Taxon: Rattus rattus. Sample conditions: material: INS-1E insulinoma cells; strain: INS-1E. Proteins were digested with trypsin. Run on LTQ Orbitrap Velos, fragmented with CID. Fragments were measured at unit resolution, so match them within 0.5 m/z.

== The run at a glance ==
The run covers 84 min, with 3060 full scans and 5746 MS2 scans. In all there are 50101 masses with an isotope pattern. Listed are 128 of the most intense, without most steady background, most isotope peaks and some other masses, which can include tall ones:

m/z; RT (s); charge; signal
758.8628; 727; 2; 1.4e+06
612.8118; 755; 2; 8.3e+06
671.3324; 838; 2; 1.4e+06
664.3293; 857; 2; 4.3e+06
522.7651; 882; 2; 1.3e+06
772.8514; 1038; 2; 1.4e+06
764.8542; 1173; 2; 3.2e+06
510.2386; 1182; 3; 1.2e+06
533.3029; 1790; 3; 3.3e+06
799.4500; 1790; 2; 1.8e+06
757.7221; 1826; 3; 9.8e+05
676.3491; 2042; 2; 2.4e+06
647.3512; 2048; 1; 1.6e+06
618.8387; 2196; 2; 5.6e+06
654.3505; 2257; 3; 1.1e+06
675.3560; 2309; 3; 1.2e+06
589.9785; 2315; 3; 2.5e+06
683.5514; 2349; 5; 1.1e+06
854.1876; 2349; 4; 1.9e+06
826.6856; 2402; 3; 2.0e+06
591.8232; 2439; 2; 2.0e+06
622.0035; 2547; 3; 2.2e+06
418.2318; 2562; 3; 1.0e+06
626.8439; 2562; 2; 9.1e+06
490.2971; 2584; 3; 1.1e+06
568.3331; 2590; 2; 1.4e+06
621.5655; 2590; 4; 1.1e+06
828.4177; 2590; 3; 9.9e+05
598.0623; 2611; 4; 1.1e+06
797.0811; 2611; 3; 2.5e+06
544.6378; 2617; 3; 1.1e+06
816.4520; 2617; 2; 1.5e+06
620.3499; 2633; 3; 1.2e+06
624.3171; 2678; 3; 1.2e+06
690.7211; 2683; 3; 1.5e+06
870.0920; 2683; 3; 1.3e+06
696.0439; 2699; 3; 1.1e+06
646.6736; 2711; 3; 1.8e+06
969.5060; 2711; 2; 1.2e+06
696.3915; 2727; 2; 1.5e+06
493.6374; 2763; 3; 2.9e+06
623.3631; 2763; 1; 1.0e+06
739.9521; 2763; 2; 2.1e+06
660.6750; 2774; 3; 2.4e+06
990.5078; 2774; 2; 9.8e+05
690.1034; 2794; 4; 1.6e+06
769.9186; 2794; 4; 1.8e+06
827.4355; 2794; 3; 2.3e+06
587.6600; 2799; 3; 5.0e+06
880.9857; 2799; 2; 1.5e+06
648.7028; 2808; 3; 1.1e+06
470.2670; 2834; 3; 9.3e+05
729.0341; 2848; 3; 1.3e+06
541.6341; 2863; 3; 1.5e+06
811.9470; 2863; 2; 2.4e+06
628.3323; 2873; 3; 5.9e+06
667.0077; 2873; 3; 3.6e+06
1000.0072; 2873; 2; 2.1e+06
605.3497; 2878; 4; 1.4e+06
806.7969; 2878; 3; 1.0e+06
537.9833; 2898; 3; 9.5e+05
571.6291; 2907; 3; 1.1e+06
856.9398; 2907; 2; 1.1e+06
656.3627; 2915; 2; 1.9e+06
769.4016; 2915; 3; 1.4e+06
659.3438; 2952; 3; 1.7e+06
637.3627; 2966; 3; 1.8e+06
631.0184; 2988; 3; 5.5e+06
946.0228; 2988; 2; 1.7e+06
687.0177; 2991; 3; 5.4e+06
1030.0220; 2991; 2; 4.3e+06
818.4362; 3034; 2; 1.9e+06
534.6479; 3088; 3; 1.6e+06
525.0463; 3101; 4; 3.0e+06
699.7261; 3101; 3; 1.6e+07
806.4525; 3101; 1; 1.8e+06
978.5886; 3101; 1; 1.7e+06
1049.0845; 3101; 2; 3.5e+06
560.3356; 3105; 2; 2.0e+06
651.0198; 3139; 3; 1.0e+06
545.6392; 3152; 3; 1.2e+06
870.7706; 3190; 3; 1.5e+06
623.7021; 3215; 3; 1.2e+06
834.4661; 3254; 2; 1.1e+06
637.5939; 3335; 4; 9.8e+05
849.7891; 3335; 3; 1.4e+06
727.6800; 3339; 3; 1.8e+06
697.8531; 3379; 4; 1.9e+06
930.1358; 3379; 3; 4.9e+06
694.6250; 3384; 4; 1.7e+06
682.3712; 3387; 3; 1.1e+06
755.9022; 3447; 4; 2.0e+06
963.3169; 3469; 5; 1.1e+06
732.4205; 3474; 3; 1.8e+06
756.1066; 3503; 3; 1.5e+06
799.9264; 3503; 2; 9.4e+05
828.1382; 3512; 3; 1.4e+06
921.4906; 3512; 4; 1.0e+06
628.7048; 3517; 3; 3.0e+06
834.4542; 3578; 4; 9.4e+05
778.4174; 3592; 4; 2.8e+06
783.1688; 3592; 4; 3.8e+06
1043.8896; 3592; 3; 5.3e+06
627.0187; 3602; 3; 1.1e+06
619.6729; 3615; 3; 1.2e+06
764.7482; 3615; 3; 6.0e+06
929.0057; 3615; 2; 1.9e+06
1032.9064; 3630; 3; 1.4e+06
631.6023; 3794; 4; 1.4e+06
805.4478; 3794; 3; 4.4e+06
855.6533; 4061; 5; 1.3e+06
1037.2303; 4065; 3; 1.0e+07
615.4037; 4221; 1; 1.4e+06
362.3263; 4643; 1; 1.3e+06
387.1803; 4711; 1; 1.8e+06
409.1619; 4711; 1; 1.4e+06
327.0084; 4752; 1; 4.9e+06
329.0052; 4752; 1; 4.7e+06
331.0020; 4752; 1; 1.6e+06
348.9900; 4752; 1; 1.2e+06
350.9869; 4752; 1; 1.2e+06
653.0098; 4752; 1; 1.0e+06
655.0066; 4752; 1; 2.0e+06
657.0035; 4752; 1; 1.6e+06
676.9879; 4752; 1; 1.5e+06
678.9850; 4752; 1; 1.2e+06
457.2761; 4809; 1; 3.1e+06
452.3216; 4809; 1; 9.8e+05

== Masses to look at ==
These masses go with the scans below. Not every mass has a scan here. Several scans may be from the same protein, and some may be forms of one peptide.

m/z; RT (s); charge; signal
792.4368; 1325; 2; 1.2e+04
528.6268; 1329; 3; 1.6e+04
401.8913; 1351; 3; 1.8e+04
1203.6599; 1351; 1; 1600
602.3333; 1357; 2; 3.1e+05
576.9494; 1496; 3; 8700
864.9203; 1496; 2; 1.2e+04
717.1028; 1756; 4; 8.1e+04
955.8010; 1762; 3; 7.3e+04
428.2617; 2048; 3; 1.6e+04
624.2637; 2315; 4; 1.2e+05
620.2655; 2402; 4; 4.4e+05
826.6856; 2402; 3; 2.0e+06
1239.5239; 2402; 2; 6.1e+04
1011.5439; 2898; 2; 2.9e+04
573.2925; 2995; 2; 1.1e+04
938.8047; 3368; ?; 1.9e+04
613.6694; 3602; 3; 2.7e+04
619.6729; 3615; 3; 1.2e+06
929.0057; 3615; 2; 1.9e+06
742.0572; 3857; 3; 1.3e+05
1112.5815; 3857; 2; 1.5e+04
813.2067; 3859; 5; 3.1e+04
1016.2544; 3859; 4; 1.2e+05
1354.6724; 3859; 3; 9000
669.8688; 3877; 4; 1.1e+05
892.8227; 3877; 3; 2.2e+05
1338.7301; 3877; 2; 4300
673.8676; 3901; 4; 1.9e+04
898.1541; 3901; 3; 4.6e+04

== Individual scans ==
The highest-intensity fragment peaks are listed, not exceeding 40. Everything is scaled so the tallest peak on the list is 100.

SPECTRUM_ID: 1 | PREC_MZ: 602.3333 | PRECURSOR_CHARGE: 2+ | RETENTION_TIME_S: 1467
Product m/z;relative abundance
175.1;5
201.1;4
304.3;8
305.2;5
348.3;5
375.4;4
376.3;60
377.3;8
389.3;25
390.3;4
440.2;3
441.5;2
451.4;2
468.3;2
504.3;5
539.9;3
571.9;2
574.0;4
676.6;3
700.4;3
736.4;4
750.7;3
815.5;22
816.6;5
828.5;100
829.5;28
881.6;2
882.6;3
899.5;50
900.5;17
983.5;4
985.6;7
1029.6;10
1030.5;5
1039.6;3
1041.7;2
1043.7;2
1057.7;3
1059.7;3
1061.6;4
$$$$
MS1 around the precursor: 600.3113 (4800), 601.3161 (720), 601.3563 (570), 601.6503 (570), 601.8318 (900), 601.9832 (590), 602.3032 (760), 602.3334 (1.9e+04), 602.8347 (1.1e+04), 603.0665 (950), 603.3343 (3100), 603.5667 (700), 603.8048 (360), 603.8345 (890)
Proposed sequence: [iTRAQ8plex]-APQVDVDR
P(correct): 90%
Peak identities: {"828.5": "y7", "376.3": "b1", "829.5": "y7 isotope", "389.3": "y3", "815.5": "b5", "1029.6": "b7", "377.3": "b1 isotope", "816.6": "b5 isotope", "348.3": "a1", "504.3": "y4", "175.1": "y1", "1030.5": "b7 isotope", "390.3": "y3 isotope", "700.4": "b4"}

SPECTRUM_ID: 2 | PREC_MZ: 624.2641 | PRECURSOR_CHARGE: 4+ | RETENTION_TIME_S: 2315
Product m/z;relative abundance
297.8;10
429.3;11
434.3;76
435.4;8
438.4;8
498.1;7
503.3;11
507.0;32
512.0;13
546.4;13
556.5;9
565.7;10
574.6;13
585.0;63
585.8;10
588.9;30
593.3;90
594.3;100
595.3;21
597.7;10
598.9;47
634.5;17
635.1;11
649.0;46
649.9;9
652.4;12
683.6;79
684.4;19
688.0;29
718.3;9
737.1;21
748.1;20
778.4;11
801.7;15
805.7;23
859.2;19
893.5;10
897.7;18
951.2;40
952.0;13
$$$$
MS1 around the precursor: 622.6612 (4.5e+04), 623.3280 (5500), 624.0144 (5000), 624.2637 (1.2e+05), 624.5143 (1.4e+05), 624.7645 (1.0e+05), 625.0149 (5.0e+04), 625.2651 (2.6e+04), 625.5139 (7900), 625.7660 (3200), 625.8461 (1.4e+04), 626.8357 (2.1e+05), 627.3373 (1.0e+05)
Proposed sequence: [iTRAQ8plex]-EC[Carbamidomethyl]PSDEC[Carbamidomethyl]GAGVFM[Dioxidation]GSHFDR
P(correct): 40%
Peak identities: {"594.3": "b2", "434.3": "b1", "951.2": "y17(2+)", "688.0": "y18(3+)", "595.3": "b2 isotope", "737.1": "y13(2+)", "859.2": "y15(2+)", "634.5": "y17(3+)", "801.7": "y14(2+)", "778.4": "b4", "893.5": "b5", "718.3": "y6", "435.4": "b1 isotope"}

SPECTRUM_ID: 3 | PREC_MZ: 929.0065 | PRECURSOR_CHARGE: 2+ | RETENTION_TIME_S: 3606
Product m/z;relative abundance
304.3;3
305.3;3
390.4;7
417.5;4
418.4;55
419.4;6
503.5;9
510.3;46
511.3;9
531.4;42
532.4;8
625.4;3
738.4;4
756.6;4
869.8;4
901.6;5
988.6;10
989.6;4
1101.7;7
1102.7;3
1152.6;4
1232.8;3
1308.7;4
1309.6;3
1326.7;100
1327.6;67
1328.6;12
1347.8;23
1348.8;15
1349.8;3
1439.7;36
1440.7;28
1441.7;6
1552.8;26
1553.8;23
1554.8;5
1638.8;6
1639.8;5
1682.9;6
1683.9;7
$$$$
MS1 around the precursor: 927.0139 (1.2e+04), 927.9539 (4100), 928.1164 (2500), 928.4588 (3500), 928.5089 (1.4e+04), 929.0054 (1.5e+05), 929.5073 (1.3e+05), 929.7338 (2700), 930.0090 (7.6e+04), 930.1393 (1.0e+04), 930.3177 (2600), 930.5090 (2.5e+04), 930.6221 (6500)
Proposed sequence: [iTRAQ8plex]-LLPQLSYLDGYDR
P(correct): 99%
Peak identities: {"1326.7": "y11", "1327.6": "y11 isotope", "418.4": "b1", "510.3": "y4", "531.4": "b2", "1439.7": "y12", "1440.7": "y12 isotope", "1347.8": "b9", "1348.8": "b9 isotope", "988.6": "y8", "503.5": "a2", "511.3": "y4 isotope", "532.4": "b2 isotope", "1683.9": "b12 isotope", "390.4": "a1", "1682.9": "b12", "419.4": "b1 isotope", "901.6": "y7", "738.4": "y6", "869.8": "b5", "1308.7": "y11-H2O", "989.6": "y8 isotope", "756.6": "b4", "625.4": "y5", "1232.8": "b8"}

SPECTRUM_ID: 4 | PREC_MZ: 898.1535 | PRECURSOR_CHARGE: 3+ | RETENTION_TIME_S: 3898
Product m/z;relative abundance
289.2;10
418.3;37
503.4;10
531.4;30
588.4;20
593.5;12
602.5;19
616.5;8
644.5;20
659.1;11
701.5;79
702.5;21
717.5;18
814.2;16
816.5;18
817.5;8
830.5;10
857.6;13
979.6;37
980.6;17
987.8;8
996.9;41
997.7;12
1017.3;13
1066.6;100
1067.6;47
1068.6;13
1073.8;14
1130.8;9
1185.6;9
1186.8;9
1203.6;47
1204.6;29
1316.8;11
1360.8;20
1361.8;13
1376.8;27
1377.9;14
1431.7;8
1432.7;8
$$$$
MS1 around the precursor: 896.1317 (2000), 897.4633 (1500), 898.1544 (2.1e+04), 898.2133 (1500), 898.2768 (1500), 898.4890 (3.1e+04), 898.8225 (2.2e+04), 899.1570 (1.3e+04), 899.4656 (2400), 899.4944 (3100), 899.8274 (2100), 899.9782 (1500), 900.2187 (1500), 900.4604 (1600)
Proposed sequence: [iTRAQ8plex]-LILP[Oxidation]YVELDLHSYDLGIENR
P(correct): 70%
Peak identities: {"1066.6": "y9", "701.5": "y6", "1203.6": "y10", "1067.6": "y9 isotope", "996.9": "b14(2+)", "979.6": "y8", "418.3": "b1 or y3", "531.4": "y4", "1204.6": "y10 isotope", "1376.8": "b9", "702.5": "y6 isotope", "588.4": "y5", "644.5": "b3", "602.5": "y10(2+)", "816.5": "y7", "980.6": "y8 isotope", "814.2": "b11(2+)", "1377.9": "b9 isotope", "857.6": "b12(2+)", "593.5": "y10-H2O(2+)", "659.1": "y11(2+)", "1316.8": "y11", "503.4": "a2", "289.2": "y2", "1130.8": "b7-H2O", "616.5": "a3", "1431.7": "y12", "817.5": "y7 isotope", "1432.7": "y12 isotope", "987.8": "b14-H2O(2+)"}

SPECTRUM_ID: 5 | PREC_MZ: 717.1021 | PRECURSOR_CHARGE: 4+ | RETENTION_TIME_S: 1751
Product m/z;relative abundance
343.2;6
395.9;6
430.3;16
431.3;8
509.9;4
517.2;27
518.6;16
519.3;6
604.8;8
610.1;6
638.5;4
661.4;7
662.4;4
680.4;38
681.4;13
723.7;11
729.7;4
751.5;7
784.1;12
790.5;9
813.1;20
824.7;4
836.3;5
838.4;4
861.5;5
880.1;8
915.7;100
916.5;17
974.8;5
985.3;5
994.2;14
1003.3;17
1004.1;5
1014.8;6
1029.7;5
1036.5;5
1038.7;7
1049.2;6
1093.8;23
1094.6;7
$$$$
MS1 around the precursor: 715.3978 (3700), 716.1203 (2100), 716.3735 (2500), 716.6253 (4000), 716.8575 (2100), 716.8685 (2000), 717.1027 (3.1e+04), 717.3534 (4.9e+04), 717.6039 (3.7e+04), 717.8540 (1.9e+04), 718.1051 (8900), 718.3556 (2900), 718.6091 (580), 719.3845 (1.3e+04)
Proposed sequence: [Acetyl]-ADK[iTRAQ8plex]EAGGGDAGPRETAPTSAYSSPAR
P(correct): 99%
Peak identities: {"915.7": "b16(2+)", "680.4": "y6", "517.2": "y5", "1093.8": "b20(2+)", "813.1": "b22(3+)", "1003.3": "y21(2+)", "430.3": "y4", "994.2": "y21-H2O(2+)", "681.4": "y6 isotope", "784.1": "b21(3+)", "790.5": "b4", "880.1": "b15(2+) or y24(3+)", "1038.7": "y22(2+)", "661.4": "b3", "751.5": "y7", "343.2": "y3", "395.9": "b4(2+)", "1049.2": "b19-H2O(2+)", "1014.8": "b18(2+)", "974.8": "y20(2+)", "861.5": "b5", "1036.5": "y10", "824.7": "y16(2+)", "838.4": "y8", "638.5": "b11(2+)"}

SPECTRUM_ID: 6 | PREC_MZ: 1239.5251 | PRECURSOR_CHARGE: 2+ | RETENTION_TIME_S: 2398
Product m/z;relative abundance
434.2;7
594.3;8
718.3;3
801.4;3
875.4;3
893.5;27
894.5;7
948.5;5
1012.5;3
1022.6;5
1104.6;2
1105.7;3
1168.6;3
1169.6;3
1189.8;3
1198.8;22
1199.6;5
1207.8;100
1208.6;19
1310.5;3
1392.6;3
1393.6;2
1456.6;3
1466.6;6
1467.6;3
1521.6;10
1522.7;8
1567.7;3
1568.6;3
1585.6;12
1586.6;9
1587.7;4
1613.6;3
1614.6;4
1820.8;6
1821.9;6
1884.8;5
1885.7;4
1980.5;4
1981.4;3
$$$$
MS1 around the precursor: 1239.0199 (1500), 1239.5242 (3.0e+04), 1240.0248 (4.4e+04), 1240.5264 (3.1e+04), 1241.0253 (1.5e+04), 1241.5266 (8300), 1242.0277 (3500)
Proposed sequence: [iTRAQ8plex]-EC[Carbamidomethyl]PSDEC[Carbamidomethyl]GAGVFM[Oxidation]GSHFDR
P(correct): 99%
Peak identities: {"893.5": "b5", "1585.6": "y14", "1586.6": "y14 isotope", "594.3": "b2", "434.2": "b1", "1466.6": "b11", "1022.6": "b6", "1884.8": "y17", "1885.7": "y17 isotope", "1012.5": "y8", "1310.5": "b9", "1613.6": "b12", "1168.6": "y10", "875.4": "b5-H2O", "1568.6": "y14-NH3", "718.3": "y6", "1567.7": "y14-H2O", "1456.6": "y13", "1467.6": "b11 isotope"}

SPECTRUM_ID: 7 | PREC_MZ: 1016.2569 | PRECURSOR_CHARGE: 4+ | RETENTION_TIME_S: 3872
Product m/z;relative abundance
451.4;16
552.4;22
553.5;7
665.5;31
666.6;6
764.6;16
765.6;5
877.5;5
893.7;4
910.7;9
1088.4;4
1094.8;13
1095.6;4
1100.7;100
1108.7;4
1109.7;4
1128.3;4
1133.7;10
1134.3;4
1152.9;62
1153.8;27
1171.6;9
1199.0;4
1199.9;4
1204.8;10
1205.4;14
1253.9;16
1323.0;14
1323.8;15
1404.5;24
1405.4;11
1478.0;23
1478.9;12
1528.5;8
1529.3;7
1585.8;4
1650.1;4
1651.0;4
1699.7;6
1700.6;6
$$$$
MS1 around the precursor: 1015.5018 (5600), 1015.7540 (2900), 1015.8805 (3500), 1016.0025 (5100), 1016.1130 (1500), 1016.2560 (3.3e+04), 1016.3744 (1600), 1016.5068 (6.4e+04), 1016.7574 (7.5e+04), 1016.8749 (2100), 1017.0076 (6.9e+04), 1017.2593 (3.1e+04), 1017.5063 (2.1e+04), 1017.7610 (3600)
Proposed sequence: [iTRAQ8plex]-FSDAGQPM[Oxidation]SFILEFHFEPNEYFTNEVLTK[iTRAQ8plex]
P(correct): 90%
Peak identities: {"1152.9": "b17(2+)", "665.5": "y3", "1404.5": "b21(2+)", "1478.0": "b22(2+)", "552.4": "y2", "764.6": "y4", "451.4": "y1", "1323.0": "b20(2+)", "910.7": "b6", "1528.5": "y22(2+) or b23(2+)", "553.5": "y2 isotope", "1699.7": "b26(2+)", "666.6": "y3 isotope", "765.6": "y4 isotope", "1650.1": "b25(2+)", "1108.7": "y7", "893.7": "y5", "1109.7": "y7 isotope"}

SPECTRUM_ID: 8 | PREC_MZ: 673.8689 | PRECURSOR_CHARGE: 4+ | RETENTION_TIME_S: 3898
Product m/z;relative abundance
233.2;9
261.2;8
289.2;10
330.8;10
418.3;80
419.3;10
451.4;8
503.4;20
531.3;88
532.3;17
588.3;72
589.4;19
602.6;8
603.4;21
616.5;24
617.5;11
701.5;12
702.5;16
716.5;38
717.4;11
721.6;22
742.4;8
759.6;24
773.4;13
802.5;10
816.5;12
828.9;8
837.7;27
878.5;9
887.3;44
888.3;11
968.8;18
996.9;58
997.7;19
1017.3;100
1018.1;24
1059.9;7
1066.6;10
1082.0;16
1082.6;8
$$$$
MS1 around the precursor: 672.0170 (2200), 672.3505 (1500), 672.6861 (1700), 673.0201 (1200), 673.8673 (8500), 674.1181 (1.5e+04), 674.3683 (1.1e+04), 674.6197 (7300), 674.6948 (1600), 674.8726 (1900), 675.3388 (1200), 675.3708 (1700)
Proposed sequence: [iTRAQ8plex]-LILP[Oxidation]YVELDLHSYDLGIENR
P(correct): 60%
Peak identities: {"531.3": "y4", "418.3": "b1 or y3", "588.3": "y5", "996.9": "b14(2+)", "887.3": "y15(2+)", "716.5": "y12(2+)", "837.7": "y14(2+)", "616.5": "a3", "721.6": "y18(3+)", "503.4": "a2", "589.4": "y5 isotope", "968.8": "y16(2+)", "532.3": "y4 isotope", "1082.0": "b16(2+) or y18(2+)", "773.4": "y13(2+)", "816.5": "y7", "701.5": "y6", "289.2": "y2", "1066.6": "y9", "602.6": "y10(2+)"}

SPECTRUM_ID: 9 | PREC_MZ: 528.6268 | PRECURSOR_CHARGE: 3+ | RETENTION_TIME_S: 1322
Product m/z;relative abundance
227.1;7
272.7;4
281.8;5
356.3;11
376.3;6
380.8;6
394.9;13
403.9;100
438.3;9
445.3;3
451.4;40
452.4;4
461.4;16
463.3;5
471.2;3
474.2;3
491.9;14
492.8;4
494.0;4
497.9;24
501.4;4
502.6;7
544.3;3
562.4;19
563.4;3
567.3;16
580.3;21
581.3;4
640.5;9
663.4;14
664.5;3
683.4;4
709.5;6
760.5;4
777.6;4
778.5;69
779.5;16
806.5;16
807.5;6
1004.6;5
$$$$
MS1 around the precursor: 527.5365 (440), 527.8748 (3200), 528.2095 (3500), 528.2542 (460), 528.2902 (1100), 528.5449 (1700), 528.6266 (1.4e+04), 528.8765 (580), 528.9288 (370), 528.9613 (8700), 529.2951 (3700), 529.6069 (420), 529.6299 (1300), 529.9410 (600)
Proposed sequence: [iTRAQ8plex]-ASVTDPEEK[iTRAQ8plex]
P(correct): 99%
Peak identities: {"403.9": "y4(2+)", "778.5": "b5", "451.4": "y1", "580.3": "y2", "562.4": "b3", "567.3": "b8(2+)", "806.5": "y4", "461.4": "y5(2+)", "779.5": "b5 isotope", "663.4": "b4", "394.9": "y4-H2O(2+)", "438.3": "b6(2+)", "376.3": "b1", "709.5": "y3", "807.5": "y4 isotope", "380.8": "b5-H2O(2+)", "463.3": "b2", "1004.6": "b7", "581.3": "y2 isotope", "760.5": "b5-H2O", "445.3": "b2-H2O", "664.5": "b4 isotope", "544.3": "b3-H2O"}

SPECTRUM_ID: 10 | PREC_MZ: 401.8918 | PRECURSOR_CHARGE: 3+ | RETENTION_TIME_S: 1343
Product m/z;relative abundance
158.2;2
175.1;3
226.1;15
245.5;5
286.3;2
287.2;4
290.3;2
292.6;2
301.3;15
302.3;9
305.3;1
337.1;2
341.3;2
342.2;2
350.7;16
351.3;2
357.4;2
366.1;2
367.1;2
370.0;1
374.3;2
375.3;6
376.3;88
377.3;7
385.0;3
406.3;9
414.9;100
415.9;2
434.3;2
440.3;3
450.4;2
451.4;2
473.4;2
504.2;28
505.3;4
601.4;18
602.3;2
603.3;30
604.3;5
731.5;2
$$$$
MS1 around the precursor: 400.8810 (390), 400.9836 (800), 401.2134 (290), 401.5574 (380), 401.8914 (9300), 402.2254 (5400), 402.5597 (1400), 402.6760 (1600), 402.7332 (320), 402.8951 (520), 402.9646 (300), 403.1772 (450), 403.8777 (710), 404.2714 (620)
Same neutral mass as scan 1, at another charge, but 2 min earlier. The peaks in common include that scan's b1, y1 and y4.
Proposed sequence: [iTRAQ8plex]-APQVDVDR
P(correct): 99%
Peak identities: {"414.9": "y7(2+)", "376.3": "b1", "603.3": "y5", "504.2": "y4", "601.4": "b3", "350.7": "b4(2+)", "301.3": "b3(2+)", "377.3": "b1 isotope", "604.3": "y5 isotope", "505.3": "y4 isotope", "175.1": "y1", "602.3": "b3 isotope", "731.5": "y6", "290.3": "y2"}

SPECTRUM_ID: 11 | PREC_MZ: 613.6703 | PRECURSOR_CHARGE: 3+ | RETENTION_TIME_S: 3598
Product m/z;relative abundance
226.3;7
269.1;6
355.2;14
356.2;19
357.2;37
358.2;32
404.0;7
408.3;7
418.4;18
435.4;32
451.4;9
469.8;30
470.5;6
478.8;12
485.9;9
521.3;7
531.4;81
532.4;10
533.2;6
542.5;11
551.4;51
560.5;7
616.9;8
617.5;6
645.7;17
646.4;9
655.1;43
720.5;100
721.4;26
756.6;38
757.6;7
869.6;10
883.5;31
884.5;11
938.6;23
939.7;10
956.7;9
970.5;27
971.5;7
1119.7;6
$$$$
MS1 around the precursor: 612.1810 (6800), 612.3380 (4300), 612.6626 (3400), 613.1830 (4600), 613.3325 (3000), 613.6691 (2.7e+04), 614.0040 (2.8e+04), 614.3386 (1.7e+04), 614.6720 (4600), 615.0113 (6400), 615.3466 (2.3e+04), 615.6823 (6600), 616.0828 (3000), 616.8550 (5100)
Compared with scan 3, this peptide measures about 18.01 Da lighter. Shared peaks include that scan's b1, b2, b4 and b5. Moved by the same mass: scan 3's y6 to 720.5, y7 to 883.5, y8 to 970.5.
Proposed sequence: [iTRAQ8plex]-LLPQLSYLD[Dehydrated]GYDR
P(correct): 60%
Could also be: [iTRAQ8plex]-LLPQLSYLDGYD[Dehydrated]R (25%)
These differ only in where the modification sits.
Peak identities under the best match: {"720.5": "y6", "531.4": "b2", "551.4": "b7-H2O(2+)", "655.1": "y11(2+)", "756.6": "b4", "435.4": "b5(2+)", "883.5": "y7", "469.8": "b6-H2O(2+)", "970.5": "y8", "721.4": "y6 isotope", "938.6": "b6-H2O", "418.4": "b1", "478.8": "b6(2+)", "542.5": "y9(2+)", "884.5": "y7 isotope", "939.7": "b6-H2O isotope", "532.4": "b2 isotope", "869.6": "b5", "485.9": "y8(2+)", "956.7": "b6", "616.9": "b8(2+)", "757.6": "b4 isotope", "971.5": "y8 isotope", "560.5": "b7(2+)", "1119.7": "b7"}

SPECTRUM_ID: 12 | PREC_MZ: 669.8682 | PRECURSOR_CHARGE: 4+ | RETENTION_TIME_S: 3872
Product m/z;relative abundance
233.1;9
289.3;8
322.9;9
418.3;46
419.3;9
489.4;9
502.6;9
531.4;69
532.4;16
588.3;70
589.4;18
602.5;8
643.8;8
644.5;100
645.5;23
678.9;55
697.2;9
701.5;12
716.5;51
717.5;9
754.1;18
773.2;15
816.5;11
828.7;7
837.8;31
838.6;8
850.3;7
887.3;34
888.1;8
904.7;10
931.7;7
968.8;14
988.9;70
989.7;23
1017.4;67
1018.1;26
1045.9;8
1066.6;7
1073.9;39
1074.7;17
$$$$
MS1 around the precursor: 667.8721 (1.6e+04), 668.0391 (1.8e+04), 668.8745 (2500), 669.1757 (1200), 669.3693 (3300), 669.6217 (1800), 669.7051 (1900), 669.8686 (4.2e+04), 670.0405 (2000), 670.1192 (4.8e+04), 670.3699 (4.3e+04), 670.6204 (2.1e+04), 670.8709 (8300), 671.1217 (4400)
Proposed sequence: [iTRAQ8plex]-LILPYVELDLHSYDLGIENR
P(correct): 99%
Peak identities: {"644.5": "b3", "988.9": "b14(2+)", "588.3": "y5", "531.4": "y4", "1017.4": "y17(2+)", "716.5": "y12(2+)", "418.3": "y3", "1073.9": "b16(2+) or y18(2+)", "887.3": "y15(2+)", "837.8": "y14(2+)", "645.5": "b3 isotope", "589.4": "y5 isotope", "754.1": "y19(3+)", "532.4": "y4 isotope", "773.2": "y13(2+)", "968.8": "y16(2+)", "701.5": "y6", "816.5": "y7", "904.7": "b5", "502.6": "b6(2+)", "419.3": "y3 isotope", "322.9": "b3(2+)", "289.3": "y2", "602.5": "y10(2+)", "1066.6": "y9", "828.7": "y14-H2O(2+)"}

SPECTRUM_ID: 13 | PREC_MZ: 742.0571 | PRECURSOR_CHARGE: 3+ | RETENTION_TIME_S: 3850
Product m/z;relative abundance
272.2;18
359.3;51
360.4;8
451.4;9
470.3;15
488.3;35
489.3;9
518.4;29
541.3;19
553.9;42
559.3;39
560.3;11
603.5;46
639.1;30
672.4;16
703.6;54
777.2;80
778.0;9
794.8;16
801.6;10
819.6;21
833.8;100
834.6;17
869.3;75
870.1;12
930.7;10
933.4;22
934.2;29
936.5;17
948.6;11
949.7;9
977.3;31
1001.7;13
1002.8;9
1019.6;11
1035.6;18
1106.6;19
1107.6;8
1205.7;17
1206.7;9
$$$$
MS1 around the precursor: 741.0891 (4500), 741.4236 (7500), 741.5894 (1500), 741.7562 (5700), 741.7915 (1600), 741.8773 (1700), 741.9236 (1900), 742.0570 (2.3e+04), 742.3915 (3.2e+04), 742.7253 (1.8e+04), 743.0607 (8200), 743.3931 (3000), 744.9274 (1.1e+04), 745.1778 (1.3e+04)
Proposed sequence: [iTRAQ8plex]-LTC[Carbamidomethyl]EGAVAVAEFIAESPR
P(correct): 99%
Peak identities: {"833.8": "b13(2+)", "777.2": "b12(2+)", "869.3": "b14(2+)", "703.6": "b11(2+)", "359.3": "y3", "603.5": "b9(2+)", "553.9": "b8(2+)", "559.3": "y5", "488.3": "y4", "977.3": "b16(2+)", "639.1": "b10(2+)", "933.4": "b15(2+)", "819.6": "y7", "541.3": "y5-H2O", "1106.6": "b8", "272.2": "y2", "1035.6": "b7", "936.5": "b6", "1205.7": "b9", "672.4": "y6", "470.3": "y4-H2O", "948.6": "y8", "1019.6": "y9", "560.3": "y5 isotope", "801.6": "y7-H2O", "1206.7": "b9 isotope", "489.3": "y4 isotope", "1107.6": "b8 isotope", "360.4": "y3 isotope"}

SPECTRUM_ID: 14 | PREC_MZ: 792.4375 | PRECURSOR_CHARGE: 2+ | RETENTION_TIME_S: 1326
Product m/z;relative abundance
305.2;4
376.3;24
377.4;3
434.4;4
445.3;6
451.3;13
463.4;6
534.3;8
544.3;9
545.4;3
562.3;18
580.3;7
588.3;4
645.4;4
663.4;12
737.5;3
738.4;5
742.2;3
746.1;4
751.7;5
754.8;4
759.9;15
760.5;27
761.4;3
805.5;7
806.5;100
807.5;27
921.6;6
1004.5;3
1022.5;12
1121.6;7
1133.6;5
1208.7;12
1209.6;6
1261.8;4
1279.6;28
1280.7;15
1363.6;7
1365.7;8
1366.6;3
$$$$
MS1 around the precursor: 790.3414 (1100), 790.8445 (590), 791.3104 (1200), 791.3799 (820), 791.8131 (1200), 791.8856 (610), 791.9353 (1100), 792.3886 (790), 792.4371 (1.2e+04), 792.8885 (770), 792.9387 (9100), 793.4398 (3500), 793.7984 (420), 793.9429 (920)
Same neutral mass as scan 9, in a different charge state and at about the same time. Recurring here: scan 9's b1, b2, b3, b4, y1, y2 and y4.
Proposed sequence: [iTRAQ8plex]-ASVTDPEEK[iTRAQ8plex]
P(correct): 99%
Peak identities: {"806.5": "y4", "760.5": "b5-H2O", "807.5": "y4 isotope", "376.3": "b1", "562.3": "b3", "451.3": "y1", "1208.7": "y8", "663.4": "b4", "1022.5": "y6", "544.3": "b3-H2O", "534.3": "a3", "580.3": "y2", "1121.6": "y7", "463.4": "b2", "445.3": "b2-H2O", "921.6": "y5", "1209.6": "y8 isotope", "1133.6": "b8", "434.4": "y1-NH3", "645.4": "b4-H2O", "761.4": "b5-H2O isotope", "545.4": "b3-H2O isotope", "377.4": "b1 isotope"}

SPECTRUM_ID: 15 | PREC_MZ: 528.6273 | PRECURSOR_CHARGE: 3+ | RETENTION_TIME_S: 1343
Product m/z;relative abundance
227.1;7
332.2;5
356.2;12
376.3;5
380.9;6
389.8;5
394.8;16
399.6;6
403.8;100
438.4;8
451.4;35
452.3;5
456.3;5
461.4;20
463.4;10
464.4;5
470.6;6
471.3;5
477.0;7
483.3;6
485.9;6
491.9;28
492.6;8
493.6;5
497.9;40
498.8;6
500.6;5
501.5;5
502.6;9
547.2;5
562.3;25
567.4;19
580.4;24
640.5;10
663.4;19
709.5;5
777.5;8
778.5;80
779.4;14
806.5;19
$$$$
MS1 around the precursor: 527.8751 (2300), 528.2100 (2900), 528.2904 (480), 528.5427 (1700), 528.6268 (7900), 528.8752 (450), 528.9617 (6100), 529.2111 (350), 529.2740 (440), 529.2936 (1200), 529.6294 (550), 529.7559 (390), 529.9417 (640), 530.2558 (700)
The same neutral mass as scan 14, in a different charge state and at about the same time. The peaks in common include scan 14's b1, b2, b3, b4, y1, y2 and y4.
Proposed sequence: [iTRAQ8plex]-ASVTDPEEK[iTRAQ8plex]
P(correct): 99%
Peak identities: {"403.8": "y4(2+)", "778.5": "b5", "451.4": "y1", "562.3": "b3", "580.4": "y2", "461.4": "y5(2+)", "663.4": "b4", "806.5": "y4", "567.4": "b8(2+)", "394.8": "y4-H2O(2+)", "779.4": "b5 isotope", "463.4": "b2", "438.4": "b6(2+)", "380.9": "b5-H2O(2+)", "332.2": "b4(2+)", "376.3": "b1", "709.5": "y3", "389.8": "b5(2+)"}

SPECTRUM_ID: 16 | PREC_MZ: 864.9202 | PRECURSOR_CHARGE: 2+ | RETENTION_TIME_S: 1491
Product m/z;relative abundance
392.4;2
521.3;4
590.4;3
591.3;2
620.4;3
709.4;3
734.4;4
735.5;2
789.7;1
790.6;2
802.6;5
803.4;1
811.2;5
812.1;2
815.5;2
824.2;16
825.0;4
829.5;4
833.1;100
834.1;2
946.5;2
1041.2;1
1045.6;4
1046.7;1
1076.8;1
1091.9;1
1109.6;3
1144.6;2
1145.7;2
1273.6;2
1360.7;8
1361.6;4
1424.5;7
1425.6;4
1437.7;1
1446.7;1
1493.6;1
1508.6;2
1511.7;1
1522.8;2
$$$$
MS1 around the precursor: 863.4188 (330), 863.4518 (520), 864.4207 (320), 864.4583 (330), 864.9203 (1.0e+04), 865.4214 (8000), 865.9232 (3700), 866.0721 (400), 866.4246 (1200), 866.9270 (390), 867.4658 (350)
Proposed sequence: [iTRAQ8plex]-SEVNEM[Oxidation]ENSLTR
P(correct): 90%
Peak identities: {"521.3": "b2", "734.4": "b4", "590.4": "y5", "620.4": "b3", "1109.6": "y9", "735.5": "b4 isotope"}

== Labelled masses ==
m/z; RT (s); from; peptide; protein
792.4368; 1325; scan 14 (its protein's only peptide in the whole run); [iTRAQ8plex]-ASVTDPEEK[iTRAQ8plex]; Pds5b (or a close relative) (rests on one peptide)
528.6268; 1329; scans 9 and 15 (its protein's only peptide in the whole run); [iTRAQ8plex]-ASVTDPEEK[iTRAQ8plex]; Pds5b (or a close relative) (rests on one peptide)
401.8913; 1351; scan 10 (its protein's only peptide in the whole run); [iTRAQ8plex]-APQVDVDR; Gars1 (rests on one peptide)
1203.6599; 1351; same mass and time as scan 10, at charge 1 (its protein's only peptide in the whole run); [iTRAQ8plex]-APQVDVDR; Gars1 (rests on one peptide)
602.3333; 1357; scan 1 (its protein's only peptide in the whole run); [iTRAQ8plex]-APQVDVDR; Gars1 (rests on one peptide)
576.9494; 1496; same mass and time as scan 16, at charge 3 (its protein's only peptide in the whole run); [iTRAQ8plex]-SEVNEM[Oxidation]ENSLTR; Tab2 (rests on one peptide)
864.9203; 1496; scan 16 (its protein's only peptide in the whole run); [iTRAQ8plex]-SEVNEM[Oxidation]ENSLTR; Tab2 (rests on one peptide)
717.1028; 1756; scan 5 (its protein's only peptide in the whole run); [Acetyl]-ADK[iTRAQ8plex]EAGGGDAGPRETAPTSAYSSPAR; Hspa12a (rests on one peptide)
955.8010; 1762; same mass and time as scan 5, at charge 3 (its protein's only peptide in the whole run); [Acetyl]-ADK[iTRAQ8plex]EAGGGDAGPRETAPTSAYSSPAR; Hspa12a (rests on one peptide)
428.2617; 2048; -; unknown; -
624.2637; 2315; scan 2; [iTRAQ8plex]-EC[Carbamidomethyl]PSDEC[Carbamidomethyl]GAGVFM[Dioxidation]GSHFDR (only a guess); Rps27a, if the peptide is right
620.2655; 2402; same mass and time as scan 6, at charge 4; [iTRAQ8plex]-EC[Carbamidomethyl]PSDEC[Carbamidomethyl]GAGVFM[Oxidation]GSHFDR; Rps27a
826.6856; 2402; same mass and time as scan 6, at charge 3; [iTRAQ8plex]-EC[Carbamidomethyl]PSDEC[Carbamidomethyl]GAGVFM[Oxidation]GSHFDR; Rps27a
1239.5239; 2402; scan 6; [iTRAQ8plex]-EC[Carbamidomethyl]PSDEC[Carbamidomethyl]GAGVFM[Oxidation]GSHFDR; Rps27a
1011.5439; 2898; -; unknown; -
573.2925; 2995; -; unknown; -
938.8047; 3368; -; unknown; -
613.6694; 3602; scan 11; [iTRAQ8plex]-LLPQLSYLD[Dehydrated]GYDR (site uncertain); Anp32b
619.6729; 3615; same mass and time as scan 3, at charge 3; [iTRAQ8plex]-LLPQLSYLDGYDR; Anp32b
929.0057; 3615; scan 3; [iTRAQ8plex]-LLPQLSYLDGYDR; Anp32b
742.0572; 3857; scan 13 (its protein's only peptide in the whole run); [iTRAQ8plex]-LTC[Carbamidomethyl]EGAVAVAEFIAESPR; Ppp1r37 (rests on one peptide)
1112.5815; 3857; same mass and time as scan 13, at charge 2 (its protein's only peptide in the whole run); [iTRAQ8plex]-LTC[Carbamidomethyl]EGAVAVAEFIAESPR; Ppp1r37 (rests on one peptide)
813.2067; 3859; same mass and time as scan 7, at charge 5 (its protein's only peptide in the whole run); [iTRAQ8plex]-FSDAGQPM[Oxidation]SFILEFHFEPNEYFTNEVLTK[iTRAQ8plex]; Nap1l1 (rests on one peptide)
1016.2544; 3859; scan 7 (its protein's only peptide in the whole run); [iTRAQ8plex]-FSDAGQPM[Oxidation]SFILEFHFEPNEYFTNEVLTK[iTRAQ8plex]; Nap1l1 (rests on one peptide)
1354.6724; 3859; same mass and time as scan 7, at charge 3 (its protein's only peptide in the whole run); [iTRAQ8plex]-FSDAGQPM[Oxidation]SFILEFHFEPNEYFTNEVLTK[iTRAQ8plex]; Nap1l1 (rests on one peptide)
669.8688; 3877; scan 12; [iTRAQ8plex]-LILPYVELDLHSYDLGIENR; Idh1
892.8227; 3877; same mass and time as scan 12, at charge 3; [iTRAQ8plex]-LILPYVELDLHSYDLGIENR; Idh1
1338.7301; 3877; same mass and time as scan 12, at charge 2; [iTRAQ8plex]-LILPYVELDLHSYDLGIENR; Idh1
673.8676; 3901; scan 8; [iTRAQ8plex]-LILP[Oxidation]YVELDLHSYDLGIENR (uncertain); Idh1, if the peptide is right
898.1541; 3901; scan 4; [iTRAQ8plex]-LILP[Oxidation]YVELDLHSYDLGIENR (uncertain); Idh1, if the peptide is right